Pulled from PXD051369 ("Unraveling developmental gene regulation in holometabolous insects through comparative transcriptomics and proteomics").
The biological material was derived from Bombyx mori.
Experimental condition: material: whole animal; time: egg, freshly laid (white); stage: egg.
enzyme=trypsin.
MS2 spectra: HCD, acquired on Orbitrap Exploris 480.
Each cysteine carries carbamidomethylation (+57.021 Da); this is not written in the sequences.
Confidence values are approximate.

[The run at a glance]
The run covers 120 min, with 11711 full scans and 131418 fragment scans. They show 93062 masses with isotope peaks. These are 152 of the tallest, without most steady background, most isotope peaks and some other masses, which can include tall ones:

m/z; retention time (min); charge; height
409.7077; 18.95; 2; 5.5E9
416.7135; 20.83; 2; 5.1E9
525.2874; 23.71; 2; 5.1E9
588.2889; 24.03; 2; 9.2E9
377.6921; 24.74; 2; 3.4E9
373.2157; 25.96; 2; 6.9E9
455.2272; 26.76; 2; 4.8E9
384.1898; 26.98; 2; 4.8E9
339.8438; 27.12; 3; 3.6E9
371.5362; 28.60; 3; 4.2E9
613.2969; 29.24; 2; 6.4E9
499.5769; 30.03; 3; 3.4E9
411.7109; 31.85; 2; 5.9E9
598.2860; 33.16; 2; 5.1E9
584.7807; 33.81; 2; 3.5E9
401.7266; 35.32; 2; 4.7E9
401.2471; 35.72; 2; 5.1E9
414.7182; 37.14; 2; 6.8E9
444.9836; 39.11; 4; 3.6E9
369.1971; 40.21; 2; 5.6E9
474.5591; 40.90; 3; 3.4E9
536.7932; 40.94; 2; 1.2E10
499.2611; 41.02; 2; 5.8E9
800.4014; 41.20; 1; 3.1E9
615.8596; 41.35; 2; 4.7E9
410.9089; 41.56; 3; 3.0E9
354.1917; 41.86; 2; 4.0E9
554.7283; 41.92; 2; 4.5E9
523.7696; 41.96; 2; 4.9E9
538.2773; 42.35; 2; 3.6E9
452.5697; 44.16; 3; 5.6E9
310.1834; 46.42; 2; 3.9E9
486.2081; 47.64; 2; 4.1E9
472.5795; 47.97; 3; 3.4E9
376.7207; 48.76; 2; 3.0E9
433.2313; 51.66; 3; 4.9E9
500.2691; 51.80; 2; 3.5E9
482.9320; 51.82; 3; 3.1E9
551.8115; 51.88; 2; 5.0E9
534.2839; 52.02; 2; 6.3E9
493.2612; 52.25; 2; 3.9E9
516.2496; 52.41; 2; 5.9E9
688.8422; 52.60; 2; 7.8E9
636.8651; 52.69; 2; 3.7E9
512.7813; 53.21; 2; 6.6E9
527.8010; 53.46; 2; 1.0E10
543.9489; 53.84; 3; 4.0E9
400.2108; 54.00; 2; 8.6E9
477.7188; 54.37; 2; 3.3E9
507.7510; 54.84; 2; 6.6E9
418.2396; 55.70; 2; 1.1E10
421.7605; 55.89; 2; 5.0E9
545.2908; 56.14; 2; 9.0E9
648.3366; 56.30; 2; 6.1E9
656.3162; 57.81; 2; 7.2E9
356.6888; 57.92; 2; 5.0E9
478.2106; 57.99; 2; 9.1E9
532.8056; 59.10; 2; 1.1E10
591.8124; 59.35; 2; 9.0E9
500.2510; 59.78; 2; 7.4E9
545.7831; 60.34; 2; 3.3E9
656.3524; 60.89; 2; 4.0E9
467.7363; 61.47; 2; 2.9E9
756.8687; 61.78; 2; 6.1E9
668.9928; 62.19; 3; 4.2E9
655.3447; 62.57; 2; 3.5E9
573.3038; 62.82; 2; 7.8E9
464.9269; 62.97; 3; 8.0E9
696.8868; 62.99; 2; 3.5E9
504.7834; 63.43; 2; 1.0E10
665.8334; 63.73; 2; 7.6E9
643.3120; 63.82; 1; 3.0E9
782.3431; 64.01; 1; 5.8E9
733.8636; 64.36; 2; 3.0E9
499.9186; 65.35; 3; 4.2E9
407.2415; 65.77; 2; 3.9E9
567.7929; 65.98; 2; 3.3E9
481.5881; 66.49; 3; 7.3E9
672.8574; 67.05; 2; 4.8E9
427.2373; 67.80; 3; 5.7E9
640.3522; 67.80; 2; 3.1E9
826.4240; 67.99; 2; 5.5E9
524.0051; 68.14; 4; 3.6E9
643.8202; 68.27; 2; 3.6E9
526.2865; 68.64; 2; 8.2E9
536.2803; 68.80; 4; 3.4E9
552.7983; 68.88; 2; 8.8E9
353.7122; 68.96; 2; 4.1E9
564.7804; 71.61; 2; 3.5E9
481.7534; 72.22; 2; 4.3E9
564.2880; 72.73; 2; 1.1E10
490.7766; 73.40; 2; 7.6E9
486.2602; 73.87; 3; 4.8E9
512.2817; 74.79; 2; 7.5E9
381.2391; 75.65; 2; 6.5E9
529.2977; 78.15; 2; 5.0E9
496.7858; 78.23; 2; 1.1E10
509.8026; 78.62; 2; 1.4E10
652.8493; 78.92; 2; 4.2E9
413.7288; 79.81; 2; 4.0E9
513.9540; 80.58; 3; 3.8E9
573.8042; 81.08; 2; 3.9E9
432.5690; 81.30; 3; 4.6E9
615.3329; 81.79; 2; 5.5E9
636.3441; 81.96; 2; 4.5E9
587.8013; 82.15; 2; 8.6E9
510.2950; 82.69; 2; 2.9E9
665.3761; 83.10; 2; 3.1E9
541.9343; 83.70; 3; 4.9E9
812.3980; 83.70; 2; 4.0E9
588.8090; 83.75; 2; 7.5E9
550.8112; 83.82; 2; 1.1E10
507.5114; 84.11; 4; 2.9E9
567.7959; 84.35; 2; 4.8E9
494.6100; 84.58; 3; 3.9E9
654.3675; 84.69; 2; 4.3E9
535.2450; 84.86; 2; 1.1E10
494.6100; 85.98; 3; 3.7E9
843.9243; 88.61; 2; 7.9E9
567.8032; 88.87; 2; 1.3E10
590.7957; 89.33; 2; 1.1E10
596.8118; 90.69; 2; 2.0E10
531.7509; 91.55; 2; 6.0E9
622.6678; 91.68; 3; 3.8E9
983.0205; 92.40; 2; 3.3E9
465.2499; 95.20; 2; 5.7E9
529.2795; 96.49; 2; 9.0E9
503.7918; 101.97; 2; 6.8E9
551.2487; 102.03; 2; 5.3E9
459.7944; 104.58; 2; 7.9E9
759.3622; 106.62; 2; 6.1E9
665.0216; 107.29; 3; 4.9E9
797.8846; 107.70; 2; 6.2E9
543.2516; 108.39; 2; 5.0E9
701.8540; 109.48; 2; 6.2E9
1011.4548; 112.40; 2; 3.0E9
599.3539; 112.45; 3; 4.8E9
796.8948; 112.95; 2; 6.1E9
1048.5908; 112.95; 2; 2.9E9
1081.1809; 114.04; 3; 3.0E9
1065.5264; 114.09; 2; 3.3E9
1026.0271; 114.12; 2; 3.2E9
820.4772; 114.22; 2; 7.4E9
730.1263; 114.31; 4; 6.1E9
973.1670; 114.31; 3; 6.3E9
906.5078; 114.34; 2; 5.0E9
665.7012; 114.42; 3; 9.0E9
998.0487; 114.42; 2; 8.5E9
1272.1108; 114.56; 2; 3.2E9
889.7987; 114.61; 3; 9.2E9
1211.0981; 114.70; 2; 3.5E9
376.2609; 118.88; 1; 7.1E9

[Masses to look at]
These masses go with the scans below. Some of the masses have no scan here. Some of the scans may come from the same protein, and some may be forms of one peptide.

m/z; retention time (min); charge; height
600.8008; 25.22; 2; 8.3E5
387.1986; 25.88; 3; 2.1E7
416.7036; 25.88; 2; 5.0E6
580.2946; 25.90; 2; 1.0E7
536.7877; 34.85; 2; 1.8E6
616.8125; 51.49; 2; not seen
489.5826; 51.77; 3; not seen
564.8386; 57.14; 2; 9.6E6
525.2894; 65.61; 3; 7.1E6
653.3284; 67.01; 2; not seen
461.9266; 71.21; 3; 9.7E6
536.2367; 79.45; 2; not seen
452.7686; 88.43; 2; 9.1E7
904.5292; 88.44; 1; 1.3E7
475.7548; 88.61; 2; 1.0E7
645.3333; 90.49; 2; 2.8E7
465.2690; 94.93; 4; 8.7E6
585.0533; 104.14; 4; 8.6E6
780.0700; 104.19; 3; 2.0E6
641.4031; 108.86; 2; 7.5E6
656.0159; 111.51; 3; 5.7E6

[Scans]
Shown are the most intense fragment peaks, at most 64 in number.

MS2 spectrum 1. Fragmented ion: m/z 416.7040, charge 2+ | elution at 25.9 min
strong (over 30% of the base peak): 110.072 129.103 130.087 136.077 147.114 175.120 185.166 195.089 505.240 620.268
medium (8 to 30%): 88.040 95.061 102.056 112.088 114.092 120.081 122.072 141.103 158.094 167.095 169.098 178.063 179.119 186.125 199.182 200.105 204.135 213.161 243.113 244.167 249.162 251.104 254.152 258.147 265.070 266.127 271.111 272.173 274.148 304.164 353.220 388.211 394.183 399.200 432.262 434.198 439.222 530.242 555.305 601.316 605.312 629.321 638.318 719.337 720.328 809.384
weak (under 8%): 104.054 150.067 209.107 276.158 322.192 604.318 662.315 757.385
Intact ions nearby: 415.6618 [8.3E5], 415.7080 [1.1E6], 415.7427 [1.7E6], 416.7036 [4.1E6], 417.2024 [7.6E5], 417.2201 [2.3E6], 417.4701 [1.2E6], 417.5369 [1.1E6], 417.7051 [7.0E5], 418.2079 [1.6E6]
Assigned peaks: 147.114 = y1 +K | 276.158 = y2 +E | 439.222 = y3 +Y | 638.318 = y5 +AQ | 195.089 = b2 +GH | 266.127 = b3 +A | 394.183 = b4 +Q | 129.103 = y1-H2O | 130.087 = y1-NH3 | 258.147 = y2-H2O | 167.095 = a2 | 102.056 = imm. E | 110.072 = imm. H | 136.077 = imm. Y
Suggested sequence: GHAQYEK (prob. 0.98)
Source protein: Large ribosomal subunit protein eL36 (RpL36, Q5UAQ2)

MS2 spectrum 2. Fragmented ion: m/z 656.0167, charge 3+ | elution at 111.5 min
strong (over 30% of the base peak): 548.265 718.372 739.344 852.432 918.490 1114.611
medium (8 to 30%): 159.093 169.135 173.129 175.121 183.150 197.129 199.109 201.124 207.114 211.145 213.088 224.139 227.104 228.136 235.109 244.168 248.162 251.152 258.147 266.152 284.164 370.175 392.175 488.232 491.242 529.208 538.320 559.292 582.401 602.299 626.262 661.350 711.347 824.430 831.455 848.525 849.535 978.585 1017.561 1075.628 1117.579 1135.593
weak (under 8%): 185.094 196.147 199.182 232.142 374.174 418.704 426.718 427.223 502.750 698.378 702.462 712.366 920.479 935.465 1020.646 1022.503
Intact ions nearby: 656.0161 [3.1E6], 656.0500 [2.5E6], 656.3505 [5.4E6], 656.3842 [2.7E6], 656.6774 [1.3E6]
Assigned peaks: 175.121 = y1 +R | 232.142 = y2 +G | 392.175 = y3 +C | 491.242 = y4 +V | 548.265 = y5 +G | 661.350 = y6 +L | 718.372 = y7 +G | 831.455 = y8 +L | 918.490 = y9 +S | 1017.561 = y10 +V | 1114.611 = y11 +P | 211.145 = b2 +LP | 739.344 = b6 | 370.175 = b6 2+ | 852.432 = b7 +L | 426.718 = b7 2+ | 1135.593 = b10 +PVS | 1117.579 = b10-H2O | 559.292 = b10-H2O 2+ | 183.150 = a2 | 711.347 = a6 | 824.430 = a7 | 169.135 = int PV-CO | 173.129 = int SL-CO | 185.094 = int PD-CO | 197.129 = int PV | 201.124 = int SL | 213.088 = int PD | 228.136 = int GLG | 251.152 = int HL | 258.147 = int SLG | 266.152 = int PVS-H2O | 284.164 = int PVS | 529.208 = int DFEH | 626.262 = int PDFEH | 427.223 = b7 2+ 13C
Suggested sequence: LPDFEHLPVSLGLGVCGR (prob. 0.99)
Source protein: Prostaglandin reductase 1 (101737085, A0A8R1WKI9)

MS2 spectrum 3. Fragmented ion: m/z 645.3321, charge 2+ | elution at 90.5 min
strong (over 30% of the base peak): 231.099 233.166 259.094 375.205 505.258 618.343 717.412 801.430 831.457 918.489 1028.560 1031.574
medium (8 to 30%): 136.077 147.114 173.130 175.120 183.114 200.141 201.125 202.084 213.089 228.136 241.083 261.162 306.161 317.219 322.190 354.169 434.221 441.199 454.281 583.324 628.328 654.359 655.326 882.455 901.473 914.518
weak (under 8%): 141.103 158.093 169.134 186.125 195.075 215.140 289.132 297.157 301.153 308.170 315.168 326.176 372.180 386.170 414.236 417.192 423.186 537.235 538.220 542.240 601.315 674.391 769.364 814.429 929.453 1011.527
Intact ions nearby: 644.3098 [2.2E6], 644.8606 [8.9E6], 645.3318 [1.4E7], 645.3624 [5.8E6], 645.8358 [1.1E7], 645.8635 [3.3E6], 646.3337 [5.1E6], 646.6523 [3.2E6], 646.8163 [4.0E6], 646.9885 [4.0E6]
Assigned peaks: 175.120 = y1 +R | 306.161 = y2 +M | 434.221 = y3 +Q | 505.258 = y4 +A | 618.343 = y5 +L | 717.412 = y6 +V | 831.457 = y7 +N | 918.489 = y8 +S | 1031.574 = y9 +L | 259.094 = b2 +EE | 372.180 = b3 +L | 158.093 = y1-NH3 | 289.132 = y2-NH3 | 417.192 = y3-NH3 | 601.315 = y5-NH3 | 814.429 = y7-NH3 | 241.083 = b2-H2O | 354.169 = b3-H2O | 441.199 = b4-H2O | 231.099 = a2 | 173.130 = int LS-CO | 183.114 = int LS-H2O | 201.125 = int LS | 202.084 = int SN | 297.157 = int LSN-H2O | 301.153 = int SNV | 315.168 = int LSN | 414.236 = int LSNV
Suggested sequence: EELSNVLAQMR (prob. 0.99)
Source protein: Large ribosomal subunit protein eL36 (RpL36, Q5UAQ2)
Likely also present: FINLFAEHGIK (2+), giving 147.114 = y1 | 261.162 = b2 | 317.219 = y3 | 375.205 = b3 | 454.281 = y4 | 583.324 = y5 | 654.359 = y6 | 801.430 = y7 | 914.518 = y8 | 1028.560 = y9

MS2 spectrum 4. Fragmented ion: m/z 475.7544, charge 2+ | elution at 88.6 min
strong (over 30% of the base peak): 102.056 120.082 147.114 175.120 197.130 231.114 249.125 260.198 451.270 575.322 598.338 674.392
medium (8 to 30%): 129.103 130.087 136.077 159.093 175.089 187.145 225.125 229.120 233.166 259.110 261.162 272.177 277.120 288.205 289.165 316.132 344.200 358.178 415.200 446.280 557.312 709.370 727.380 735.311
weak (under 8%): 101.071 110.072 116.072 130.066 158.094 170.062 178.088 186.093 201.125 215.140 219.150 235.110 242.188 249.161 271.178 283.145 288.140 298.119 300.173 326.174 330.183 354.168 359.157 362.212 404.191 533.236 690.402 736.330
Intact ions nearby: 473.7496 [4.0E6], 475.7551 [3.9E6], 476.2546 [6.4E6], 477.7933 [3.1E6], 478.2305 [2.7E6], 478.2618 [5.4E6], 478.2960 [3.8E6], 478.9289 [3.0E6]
Assigned peaks: 147.114 = y1 +K | 260.198 = y2 +I | 446.280 = y3 +W | 575.322 = y4 +E | 674.392 = y5 +V | 277.120 = b2 +EF | 129.103 = y1-H2O | 130.087 = y1-NH3 | 242.188 = y2-H2O | 557.312 = y4-H2O | 259.110 = b2-H2O | 358.178 = b3-H2O | 102.056 = a1 | 249.125 = a2 | 201.125 = int VE-CO | 229.120 = int VE | 272.177 = int WI-CO | 298.119 = int EW-H2O | 300.173 = int WI | 316.132 = int EW | 415.200 = int VEW | 120.082 = imm. F | 159.093 = imm. W
Suggested sequence: EFVEWIK (prob. 0.99)
Source protein: Cyp302a1 (dib, Q4W6L7)

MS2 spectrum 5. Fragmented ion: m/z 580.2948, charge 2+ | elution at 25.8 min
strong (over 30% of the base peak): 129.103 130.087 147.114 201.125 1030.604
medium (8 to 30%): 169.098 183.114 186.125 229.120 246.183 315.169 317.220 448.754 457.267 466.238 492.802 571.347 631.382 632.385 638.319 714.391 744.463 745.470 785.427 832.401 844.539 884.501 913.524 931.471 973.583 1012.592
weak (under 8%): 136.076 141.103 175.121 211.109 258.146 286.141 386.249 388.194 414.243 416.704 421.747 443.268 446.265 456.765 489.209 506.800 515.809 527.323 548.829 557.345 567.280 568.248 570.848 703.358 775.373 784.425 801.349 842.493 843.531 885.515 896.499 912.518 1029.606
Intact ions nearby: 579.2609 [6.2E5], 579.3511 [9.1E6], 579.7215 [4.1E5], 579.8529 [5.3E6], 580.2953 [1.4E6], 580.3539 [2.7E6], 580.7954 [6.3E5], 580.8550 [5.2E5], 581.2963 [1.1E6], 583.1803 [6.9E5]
Assigned peaks: 147.114 = y1 +K | 567.280 = y4 +QYE | 638.319 = y5 +A | 775.373 = y6 +H | 388.194 = y6 2+ | 832.401 = y7 +G | 416.704 = y7 2+ | 931.471 = y8 +V | 466.238 = y8 2+ | 229.120 = b2 +EV | 129.103 = y1-H2O | 130.087 = y1-NH3 | 258.146 = y2-H2O | 211.109 = b2-H2O | 703.358 = b7-H2O | 201.125 = a2 | 136.076 = imm. Y
Suggested sequence: EVVGHAQYEK (prob. 0.99)
Source protein: Large ribosomal subunit protein eL36 (RpL36, Q5UAQ2)

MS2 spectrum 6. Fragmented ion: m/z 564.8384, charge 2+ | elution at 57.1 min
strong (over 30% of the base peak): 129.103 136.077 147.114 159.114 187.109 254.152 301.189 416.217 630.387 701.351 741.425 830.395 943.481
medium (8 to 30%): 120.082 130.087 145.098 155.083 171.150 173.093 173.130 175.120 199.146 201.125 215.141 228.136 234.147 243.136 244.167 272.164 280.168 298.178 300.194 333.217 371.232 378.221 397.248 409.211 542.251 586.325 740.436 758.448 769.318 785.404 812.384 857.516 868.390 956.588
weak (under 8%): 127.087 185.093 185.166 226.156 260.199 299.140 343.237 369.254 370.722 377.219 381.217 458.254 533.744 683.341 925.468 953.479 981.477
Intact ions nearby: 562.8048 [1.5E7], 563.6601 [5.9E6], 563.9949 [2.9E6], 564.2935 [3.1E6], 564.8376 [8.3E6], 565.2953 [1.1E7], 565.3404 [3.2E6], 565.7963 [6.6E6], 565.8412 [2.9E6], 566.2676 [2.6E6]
Assigned peaks: 147.114 = y1 +K | 234.147 = y2 +S | 333.217 = y3 +V | 630.387 = y6 +PSI | 758.448 = y7 +Q | 857.516 = y8 +V | 956.588 = y9 +V | 173.093 = b2 +AT | 272.164 = b3 +V | 371.232 = b4 +V | 129.103 = y1-H2O | 130.087 = y1-NH3 | 740.436 = y7-H2O | 741.425 = y7-NH3 | 370.722 = y7-H2O 2+ | 155.083 = b2-H2O | 254.152 = b3-H2O | 145.098 = a2 | 244.167 = a3 | 343.237 = a4 | 280.168 = int PSI-H2O | 298.178 = int PSI | 300.194 = int TVV | 397.248 = int PSIV
Suggested sequence: ATVVQPSIVSK (prob. 0.99)
Source protein: Prostaglandin reductase 1 (101737085, A0A8R1WKI9)

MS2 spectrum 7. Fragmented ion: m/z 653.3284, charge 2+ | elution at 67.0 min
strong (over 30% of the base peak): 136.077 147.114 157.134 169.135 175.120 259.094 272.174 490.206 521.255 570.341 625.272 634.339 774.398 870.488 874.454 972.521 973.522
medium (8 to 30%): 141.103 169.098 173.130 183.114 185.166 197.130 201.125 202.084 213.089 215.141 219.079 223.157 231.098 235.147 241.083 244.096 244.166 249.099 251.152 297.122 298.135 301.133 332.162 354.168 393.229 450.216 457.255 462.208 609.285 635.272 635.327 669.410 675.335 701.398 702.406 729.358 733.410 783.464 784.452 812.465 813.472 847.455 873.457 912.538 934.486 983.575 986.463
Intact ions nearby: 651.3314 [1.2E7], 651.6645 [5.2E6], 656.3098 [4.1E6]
Against scan 3, this peptide measures about 15.99 Da heavier. The peaks in common include scan 3's b2 and y1. Shifted by that mass: scan 3's y3 to 450.216, y4 to 521.255, y5 to 634.339, y6 to 733.410, y7 to 847.455.
Assigned peaks: 175.120 = y1 +R | 450.216 = y3 +QM[Oxidation] | 521.255 = y4 +A | 634.339 = y5 +L | 733.410 = y6 +V | 847.455 = y7 +N | 934.486 = y8 +S | 259.094 = b2 +EE | 457.255 = y4-CH4SO | 570.341 = y5-CH4SO | 669.410 = y6-CH4SO | 870.488 = y8-CH4SO | 983.575 = y9-CH4SO | 241.083 = b2-H2O | 354.168 = b3-H2O | 231.098 = a2
Suggested sequence: EELSNVLAQM[Oxidation]R (prob. 0.99)
Source protein: Large ribosomal subunit protein eL36 (RpL36, Q5UAQ2)

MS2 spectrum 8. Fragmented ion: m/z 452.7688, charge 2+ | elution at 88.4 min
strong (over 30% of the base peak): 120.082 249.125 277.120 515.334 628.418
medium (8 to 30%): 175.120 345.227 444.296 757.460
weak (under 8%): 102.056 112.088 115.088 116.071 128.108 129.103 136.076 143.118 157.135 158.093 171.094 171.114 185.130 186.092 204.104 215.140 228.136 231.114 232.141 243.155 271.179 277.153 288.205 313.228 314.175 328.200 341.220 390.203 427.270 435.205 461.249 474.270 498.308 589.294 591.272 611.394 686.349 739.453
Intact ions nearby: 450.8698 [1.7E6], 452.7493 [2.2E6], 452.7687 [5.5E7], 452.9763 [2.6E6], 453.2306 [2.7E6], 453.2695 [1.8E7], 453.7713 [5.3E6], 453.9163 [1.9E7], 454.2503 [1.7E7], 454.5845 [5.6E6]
Assigned peaks: 175.120 = y1 +R | 288.205 = y2 +L | 345.227 = y3 +G | 444.296 = y4 +V | 515.334 = y5 +A | 628.418 = y6 +I | 757.460 = y7 +E | 277.120 = b2 +FE | 390.203 = b3 +I | 158.093 = y1-NH3 | 271.179 = y2-NH3 | 328.200 = y3-NH3 | 427.270 = y4-NH3 | 498.308 = y5-NH3 | 611.394 = y6-NH3 | 739.453 = y7-H2O | 249.125 = a2 | 143.118 = int AV-CO | 157.135 = int IA-CO | 171.114 = int AV | 185.130 = int IA | 228.136 = int AVG | 314.175 = int EIA | 341.220 = int IAVG | 102.056 = imm. E | 112.088 = imm. R-NH3 | 120.082 = imm. F
Suggested sequence: FEIAVGLR (prob. 0.99)
Source protein: Large ribosomal subunit protein eL36 (RpL36, Q5UAQ2)

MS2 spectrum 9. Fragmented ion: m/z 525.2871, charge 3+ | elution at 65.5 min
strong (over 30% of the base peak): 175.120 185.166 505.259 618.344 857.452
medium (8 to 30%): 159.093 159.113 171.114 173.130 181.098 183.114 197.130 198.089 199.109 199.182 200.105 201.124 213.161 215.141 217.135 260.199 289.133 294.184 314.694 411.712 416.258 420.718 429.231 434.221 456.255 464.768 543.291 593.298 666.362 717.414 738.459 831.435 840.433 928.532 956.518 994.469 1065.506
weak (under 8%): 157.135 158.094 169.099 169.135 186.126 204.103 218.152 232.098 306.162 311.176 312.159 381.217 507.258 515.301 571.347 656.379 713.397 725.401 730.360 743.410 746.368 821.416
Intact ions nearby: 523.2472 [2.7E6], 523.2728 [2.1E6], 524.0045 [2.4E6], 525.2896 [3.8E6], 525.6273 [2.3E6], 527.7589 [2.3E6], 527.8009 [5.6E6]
Compared with scan 3, this peptide measures about 284.19 Da heavier. Recurring here: that scan's y1, y2, y3, y4, y5 and y6. Shifted by that mass: that scan's b2 to 543.291 (b4 here), b3 to 656.379 (b5 here).
Assigned peaks: 175.120 = y1 +R | 306.162 = y2 +M | 434.221 = y3 +Q | 505.259 = y4 +A | 618.344 = y5 +L | 717.414 = y6 +V | 543.291 = b4 | 656.379 = b5 +L | 743.410 = b6 +S | 857.452 = b7 +N | 429.231 = b7 2+ | 956.518 = b8 +V | 158.094 = y1-NH3 | 289.133 = y2-NH3 | 725.401 = b6-H2O | 840.433 = b7-NH3 | 420.718 = b7-NH3 2+ | 515.301 = a4 | 928.532 = a8 | 173.130 = int LS-CO | 183.114 = int LS-H2O | 200.105 = int AQ | 201.124 = int LS
Suggested sequence: KREELSNVLAQMR (prob. 0.90)
Source protein: Large ribosomal subunit protein eL36 (RpL36, Q5UAQ2)
Likely also present: VIPTVAYTHPDYAK (3+), giving 213.161 = b2 | 218.152 = y2 | 381.217 = y3 | 593.298 = y5 | 730.360 = y6 | 994.469 = y8 | 1065.506 = y9

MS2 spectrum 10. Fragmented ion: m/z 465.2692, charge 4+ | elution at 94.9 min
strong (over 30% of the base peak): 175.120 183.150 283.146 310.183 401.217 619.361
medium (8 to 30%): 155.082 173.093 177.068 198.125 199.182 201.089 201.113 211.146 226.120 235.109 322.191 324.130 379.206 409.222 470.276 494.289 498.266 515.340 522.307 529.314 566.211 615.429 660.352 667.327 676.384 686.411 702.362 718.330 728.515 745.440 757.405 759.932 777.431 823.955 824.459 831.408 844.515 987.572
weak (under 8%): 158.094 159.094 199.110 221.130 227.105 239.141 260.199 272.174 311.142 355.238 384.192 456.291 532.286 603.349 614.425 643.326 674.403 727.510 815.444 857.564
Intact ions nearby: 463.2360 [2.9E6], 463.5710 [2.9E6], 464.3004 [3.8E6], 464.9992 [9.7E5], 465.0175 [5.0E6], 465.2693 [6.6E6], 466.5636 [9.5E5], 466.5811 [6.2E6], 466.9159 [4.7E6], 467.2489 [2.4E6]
Assigned peaks: 175.120 = y1 +R | 401.217 = y3 +PE | 201.113 = y3 2+ | 529.314 = y4 +K | 676.384 = y5 +F | 777.431 = y6 +T | 987.572 = y8 +PL | 494.289 = y8 2+ | 759.932 = y12 2+ | 823.955 = y13 2+ +Q | 211.146 = b2 +LP | 158.094 = y1-NH3 | 384.192 = y3-NH3 | 815.444 = y13-NH3 2+ | 183.150 = a2 | 757.405 = int PQFIRD | 824.459 = y13 2+ 13C
Suggested sequence: LPQFIRDPLTFKPER picked at isotope +1 (prob. 0.99)
Source protein: Cyp302a1 (dib, Q4W6L7)

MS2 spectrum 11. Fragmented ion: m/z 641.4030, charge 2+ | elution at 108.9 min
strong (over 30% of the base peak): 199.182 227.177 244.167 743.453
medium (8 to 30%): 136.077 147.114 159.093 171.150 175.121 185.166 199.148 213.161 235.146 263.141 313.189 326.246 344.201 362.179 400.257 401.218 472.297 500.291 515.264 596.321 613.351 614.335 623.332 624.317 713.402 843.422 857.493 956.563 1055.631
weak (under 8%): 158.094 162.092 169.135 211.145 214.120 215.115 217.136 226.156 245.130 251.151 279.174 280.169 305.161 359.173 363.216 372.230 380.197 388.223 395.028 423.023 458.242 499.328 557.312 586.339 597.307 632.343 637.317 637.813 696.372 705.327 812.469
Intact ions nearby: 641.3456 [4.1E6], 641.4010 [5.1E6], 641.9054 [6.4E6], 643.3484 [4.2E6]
Assigned peaks: 147.114 = y1 +K | 244.167 = y2 +P | 400.257 = y4 +GV | 499.328 = y5 +V | 743.453 = y7 +PF | 372.230 = y7 2+ | 857.493 = y8 +N | 956.563 = y9 +V | 1055.631 = y10 +V | 227.177 = b2 +II | 326.246 = b3 +V | 226.156 = y2-H2O | 199.182 = a2 | 185.166 = int IV-CO | 213.161 = int IV | 214.120 = int VN | 217.136 = int PF-CO | 245.130 = int PF | 313.189 = int VVN | 344.201 = int PFV | 359.173 = int NPF | 401.218 = int PFVG | 458.242 = int VNPF | 500.291 = int PFVGV
Suggested sequence: IIVVNPFVGVPK (prob. 0.99)
Source protein: Prostaglandin reductase 1 (101737085, A0A8R1WKI9)

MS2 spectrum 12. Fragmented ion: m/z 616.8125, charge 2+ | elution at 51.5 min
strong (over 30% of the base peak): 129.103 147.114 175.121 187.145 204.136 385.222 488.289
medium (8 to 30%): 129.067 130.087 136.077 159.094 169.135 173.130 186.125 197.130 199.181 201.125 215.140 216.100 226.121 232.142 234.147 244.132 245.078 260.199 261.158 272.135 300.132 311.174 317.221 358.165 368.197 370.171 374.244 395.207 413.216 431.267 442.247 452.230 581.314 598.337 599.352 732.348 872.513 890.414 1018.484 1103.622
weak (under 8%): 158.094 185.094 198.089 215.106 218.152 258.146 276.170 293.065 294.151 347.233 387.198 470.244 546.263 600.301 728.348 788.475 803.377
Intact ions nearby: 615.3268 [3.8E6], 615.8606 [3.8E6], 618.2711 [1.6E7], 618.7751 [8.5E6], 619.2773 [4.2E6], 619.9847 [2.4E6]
Assigned peaks: 175.121 = y1 +R | 546.263 = y4 +QNE | 732.348 = y5 +W | 803.377 = y6 +A | 890.414 = y7 +S | 1018.484 = y8 +Q | 215.140 = b2 +TL | 158.094 = y1-NH3 | 358.165 = y5-NH3 2+ | 197.130 = b2-H2O | 187.145 = a2 | 159.094 = imm. W
Suggested sequence: TLQSAWQNER (prob. 0.90)
Source protein: DNA replication complex GINS protein SLD5 (A0A8R1WIQ5)

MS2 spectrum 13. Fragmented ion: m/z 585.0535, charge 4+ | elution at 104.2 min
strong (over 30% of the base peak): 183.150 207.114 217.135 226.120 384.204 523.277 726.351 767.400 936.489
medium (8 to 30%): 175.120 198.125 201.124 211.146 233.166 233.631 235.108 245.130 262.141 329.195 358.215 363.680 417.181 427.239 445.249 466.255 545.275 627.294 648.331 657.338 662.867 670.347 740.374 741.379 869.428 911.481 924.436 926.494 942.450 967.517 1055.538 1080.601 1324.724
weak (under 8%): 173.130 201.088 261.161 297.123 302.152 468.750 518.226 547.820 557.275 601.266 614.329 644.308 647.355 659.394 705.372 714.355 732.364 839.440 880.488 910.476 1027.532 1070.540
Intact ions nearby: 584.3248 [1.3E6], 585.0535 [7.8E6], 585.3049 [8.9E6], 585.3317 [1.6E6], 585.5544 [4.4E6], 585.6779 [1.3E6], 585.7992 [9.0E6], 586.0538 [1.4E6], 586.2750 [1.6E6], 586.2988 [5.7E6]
Assigned peaks: 175.120 = y1 +R | 329.195 = y3 +GP | 466.255 = y4 +H | 233.631 = y4 2+ | 523.277 = y5 +G | 262.141 = y5 2+ | 670.347 = y6 +F | 767.400 = y7 +P | 384.204 = y7 2+ | 880.488 = y8 +L | 967.517 = y9 +S | 1080.601 = y10 +L | 1324.724 = y12 +PF | 662.867 = y12 2+ | 302.152 = int PFG | 358.215 = int PFL | 518.226 = int PQYE | 732.364 = int PQYETI
Suggested sequence: GSPQYETIHPFLSLPFGHGPR (prob. 0.99)
Source protein: Cyp302a1 (dib, Q4W6L7)
Likely also present: SFPLPGFDKY (2+), giving 235.108 = b2 | 445.249 = b4 | 726.351 = y6 | 839.440 = y7 | 936.489 = y8

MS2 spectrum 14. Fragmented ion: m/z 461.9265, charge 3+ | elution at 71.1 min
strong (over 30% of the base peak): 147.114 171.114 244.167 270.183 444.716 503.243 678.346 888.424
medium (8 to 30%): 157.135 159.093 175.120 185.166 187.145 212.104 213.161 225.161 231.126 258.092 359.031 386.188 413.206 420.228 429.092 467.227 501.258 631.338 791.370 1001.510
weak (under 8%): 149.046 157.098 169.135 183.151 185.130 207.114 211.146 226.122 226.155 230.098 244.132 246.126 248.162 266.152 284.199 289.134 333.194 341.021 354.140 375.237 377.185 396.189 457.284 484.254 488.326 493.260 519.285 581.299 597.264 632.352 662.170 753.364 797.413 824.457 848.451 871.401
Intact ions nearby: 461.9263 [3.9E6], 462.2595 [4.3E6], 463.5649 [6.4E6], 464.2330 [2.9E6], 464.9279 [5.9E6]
Assigned peaks: 175.120 = y1 +R | 503.243 = y4 +PAC | 631.338 = y5 +K | 791.370 = y6 +C | 396.189 = y6 2+ | 888.424 = y7 +P | 444.716 = y7 2+ | 1001.510 = y8 +L | 501.258 = y8 2+ | 171.114 = b2 +IG | 284.199 = b3 +I | 871.401 = y7-NH3 | 270.183 = int GIV | 386.188 = int PCK
Suggested sequence: IGIVLPCKPACR (prob. 0.99)
Source protein: TIL domain-containing protein (A0A8R2R8H1)

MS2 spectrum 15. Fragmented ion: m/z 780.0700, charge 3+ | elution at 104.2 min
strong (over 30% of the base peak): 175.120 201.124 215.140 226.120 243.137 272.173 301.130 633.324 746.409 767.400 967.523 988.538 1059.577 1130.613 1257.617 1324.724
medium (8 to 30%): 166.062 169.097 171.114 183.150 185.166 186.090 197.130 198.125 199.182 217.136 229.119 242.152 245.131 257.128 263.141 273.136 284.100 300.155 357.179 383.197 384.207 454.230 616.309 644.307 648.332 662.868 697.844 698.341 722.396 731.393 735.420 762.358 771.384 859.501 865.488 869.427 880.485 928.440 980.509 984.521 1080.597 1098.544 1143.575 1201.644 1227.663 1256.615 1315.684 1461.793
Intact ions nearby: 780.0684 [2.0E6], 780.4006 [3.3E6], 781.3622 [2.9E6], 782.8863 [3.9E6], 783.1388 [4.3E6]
Assigned peaks: 175.120 = y1 +R | 272.173 = y2 +P | 767.400 = y7 | 384.207 = y7 2+ | 880.485 = y8 +L | 967.523 = y9 +S | 1080.597 = y10 +L | 1227.663 = y11 +F | 1324.724 = y12 +P | 662.868 = y12 2+ | 1461.793 = y13 +H | 731.393 = y13 2+ | 984.521 = y17 2+ | 1257.617 = b11 | 722.396 = y13-H2O 2+
Suggested sequence: GSPQYETIHPFLSLPFGHGPR picked at isotope +1 (prob. 0.99)
Source protein: Cyp302a1 (dib, Q4W6L7)

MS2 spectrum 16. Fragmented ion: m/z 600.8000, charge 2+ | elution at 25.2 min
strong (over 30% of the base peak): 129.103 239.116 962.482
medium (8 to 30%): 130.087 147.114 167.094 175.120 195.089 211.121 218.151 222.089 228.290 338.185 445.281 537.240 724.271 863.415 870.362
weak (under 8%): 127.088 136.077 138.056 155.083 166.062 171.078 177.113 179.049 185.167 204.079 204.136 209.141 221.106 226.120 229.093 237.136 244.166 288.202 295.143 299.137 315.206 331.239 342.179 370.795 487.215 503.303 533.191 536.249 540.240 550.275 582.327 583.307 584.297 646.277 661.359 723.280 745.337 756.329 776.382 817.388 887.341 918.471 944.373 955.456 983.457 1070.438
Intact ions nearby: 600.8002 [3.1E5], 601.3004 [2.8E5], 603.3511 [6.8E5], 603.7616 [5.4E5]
Assigned peaks: 147.114 = y1 +K | 218.151 = y2 +A | 331.239 = y3 +I | 445.281 = y4 +N | 661.359 = y6 +TD | 776.382 = y7 +D | 863.415 = y8 +S | 962.482 = y9 +V | 550.275 = y10 2+ +H | 239.116 = b2 +TH | 338.185 = b3 +V | 540.240 = b5 +SD | 756.329 = b7 +TD | 870.362 = b8 +N | 983.457 = b9 +I | 129.103 = y1-H2O | 130.087 = y1-NH3 | 221.106 = b2-H2O | 211.121 = a2 | 955.456 = a9 | 209.141 = int HV-CO | 237.136 = int HV
Suggested sequence: THVSDTDNIAK (prob. 0.99)
Source protein: Cyp302a1 (dib, Q4W6L7)

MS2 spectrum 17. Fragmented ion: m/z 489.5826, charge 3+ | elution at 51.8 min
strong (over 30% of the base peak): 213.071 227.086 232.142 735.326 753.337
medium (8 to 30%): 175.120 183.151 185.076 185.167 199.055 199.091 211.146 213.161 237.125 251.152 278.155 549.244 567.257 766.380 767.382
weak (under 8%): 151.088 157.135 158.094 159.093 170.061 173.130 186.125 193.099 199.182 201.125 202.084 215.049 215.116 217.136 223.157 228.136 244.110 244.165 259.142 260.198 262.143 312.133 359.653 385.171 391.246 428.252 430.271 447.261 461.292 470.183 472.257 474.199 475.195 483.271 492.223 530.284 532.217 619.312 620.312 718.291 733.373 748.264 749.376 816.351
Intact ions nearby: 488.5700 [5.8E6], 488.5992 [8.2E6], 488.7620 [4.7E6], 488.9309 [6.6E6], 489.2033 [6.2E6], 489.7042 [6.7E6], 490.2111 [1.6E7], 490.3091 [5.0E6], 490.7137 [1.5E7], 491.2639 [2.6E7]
Assigned peaks: nothing assigned
Suggested sequence: none found

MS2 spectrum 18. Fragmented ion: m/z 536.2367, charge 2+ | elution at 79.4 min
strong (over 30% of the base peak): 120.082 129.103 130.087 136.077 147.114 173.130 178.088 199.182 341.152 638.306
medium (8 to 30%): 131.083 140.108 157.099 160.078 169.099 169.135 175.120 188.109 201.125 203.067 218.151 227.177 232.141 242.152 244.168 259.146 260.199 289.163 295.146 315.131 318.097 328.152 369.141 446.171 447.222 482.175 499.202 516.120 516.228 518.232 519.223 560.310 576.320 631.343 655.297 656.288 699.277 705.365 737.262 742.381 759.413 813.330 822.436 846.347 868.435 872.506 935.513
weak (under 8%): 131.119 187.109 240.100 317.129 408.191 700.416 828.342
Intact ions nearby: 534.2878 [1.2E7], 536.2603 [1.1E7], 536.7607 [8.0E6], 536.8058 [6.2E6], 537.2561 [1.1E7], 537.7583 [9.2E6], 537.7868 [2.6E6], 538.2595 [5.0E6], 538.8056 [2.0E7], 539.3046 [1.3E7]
Assigned peaks: nothing assigned
Suggested sequence: no confident match

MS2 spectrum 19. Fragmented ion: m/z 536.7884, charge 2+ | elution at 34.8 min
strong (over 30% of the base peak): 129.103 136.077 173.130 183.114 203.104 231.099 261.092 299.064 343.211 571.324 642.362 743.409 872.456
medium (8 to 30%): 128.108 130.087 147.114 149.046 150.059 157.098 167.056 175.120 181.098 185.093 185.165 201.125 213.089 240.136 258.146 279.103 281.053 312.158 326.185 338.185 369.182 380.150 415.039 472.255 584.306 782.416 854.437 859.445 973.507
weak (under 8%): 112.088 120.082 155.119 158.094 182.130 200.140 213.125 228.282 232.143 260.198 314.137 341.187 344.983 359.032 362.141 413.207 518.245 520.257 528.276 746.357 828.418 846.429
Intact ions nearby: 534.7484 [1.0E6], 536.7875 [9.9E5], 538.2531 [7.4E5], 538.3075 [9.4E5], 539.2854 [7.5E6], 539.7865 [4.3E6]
Assigned peaks: 175.120 = y1 +R | 343.211 = y3 +PA | 472.255 = y4 +E | 571.324 = y5 +V | 642.362 = y6 +A | 743.409 = y7 +T | 872.456 = y8 +E | 973.507 = y9 +T | 201.125 = b2 +VT | 158.094 = y1-NH3 | 326.185 = y3-NH3 | 854.437 = y8-H2O | 183.114 = b2-H2O | 312.158 = b3-H2O | 413.207 = b4-H2O | 173.130 = a2 | 528.276 = prec-NH3 2+ | 112.088 = imm. R-NH3
Suggested sequence: VTETAVEPAR (prob. 0.99)
Source protein: Uncharacterized protein (A0A8R2R6N1)

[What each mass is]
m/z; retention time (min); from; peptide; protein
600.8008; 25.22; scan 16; THVSDTDNIAK; dib
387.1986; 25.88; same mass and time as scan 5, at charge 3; EVVGHAQYEK; RpL36
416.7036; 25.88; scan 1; GHAQYEK; RpL36
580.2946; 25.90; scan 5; EVVGHAQYEK; RpL36
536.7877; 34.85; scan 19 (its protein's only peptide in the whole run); VTETAVEPAR; Uncharacterized protein (A0A8R2R6N1) (rests on one peptide)
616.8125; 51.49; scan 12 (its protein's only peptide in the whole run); TLQSAWQNER; DNA replication complex GINS protein SLD5 (A0A8R1WIQ5) (rests on one peptide)
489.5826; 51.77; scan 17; unassigned; -
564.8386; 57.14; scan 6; ATVVQPSIVSK; Prostaglandin reductase 1 (A0A8R1WKI9)
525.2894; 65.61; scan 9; KREELSNVLAQMR; RpL36
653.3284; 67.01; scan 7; EELSNVLAQM[Oxidation]R; RpL36
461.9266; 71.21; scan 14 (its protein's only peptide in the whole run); IGIVLPCKPACR; TIL domain-containing protein (A0A8R2R8H1) (rests on one peptide)
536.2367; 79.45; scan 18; unassigned; -
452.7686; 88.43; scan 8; FEIAVGLR; RpL36
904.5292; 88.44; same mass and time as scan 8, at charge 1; FEIAVGLR; RpL36
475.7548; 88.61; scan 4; EFVEWIK; dib
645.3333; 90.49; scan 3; EELSNVLAQMR; RpL36
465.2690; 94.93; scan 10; LPQFIRDPLTFKPER picked at isotope +1; dib
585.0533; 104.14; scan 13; GSPQYETIHPFLSLPFGHGPR; dib
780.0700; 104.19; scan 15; GSPQYETIHPFLSLPFGHGPR picked at isotope +1; dib
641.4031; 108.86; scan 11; IIVVNPFVGVPK; Prostaglandin reductase 1 (A0A8R1WKI9)
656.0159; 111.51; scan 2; LPDFEHLPVSLGLGVCGR; Prostaglandin reductase 1 (A0A8R1WKI9)

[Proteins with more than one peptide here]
- Scans 1, 3, 5, 7, 8 and 9: 5 peptides of Large ribosomal subunit protein eL36 (RpL36, Q5UAQ2). These scans cover residues 5-12, 56-65 and 96-108 of its 119 residues.
- Scans 2, 6 and 11: 3 peptides of Prostaglandin reductase 1 (101737085, A0A8R1WKI9). These scans cover residues 7-18, 113-130 and 261-271 of its 337 residues.
- Scans 4, 10, 13, 15 and 16: 4 peptides of Cyp302a1 (dib, Q4W6L7). These scans cover residues 170-187, 424-438 and 442-462 of its 517 residues.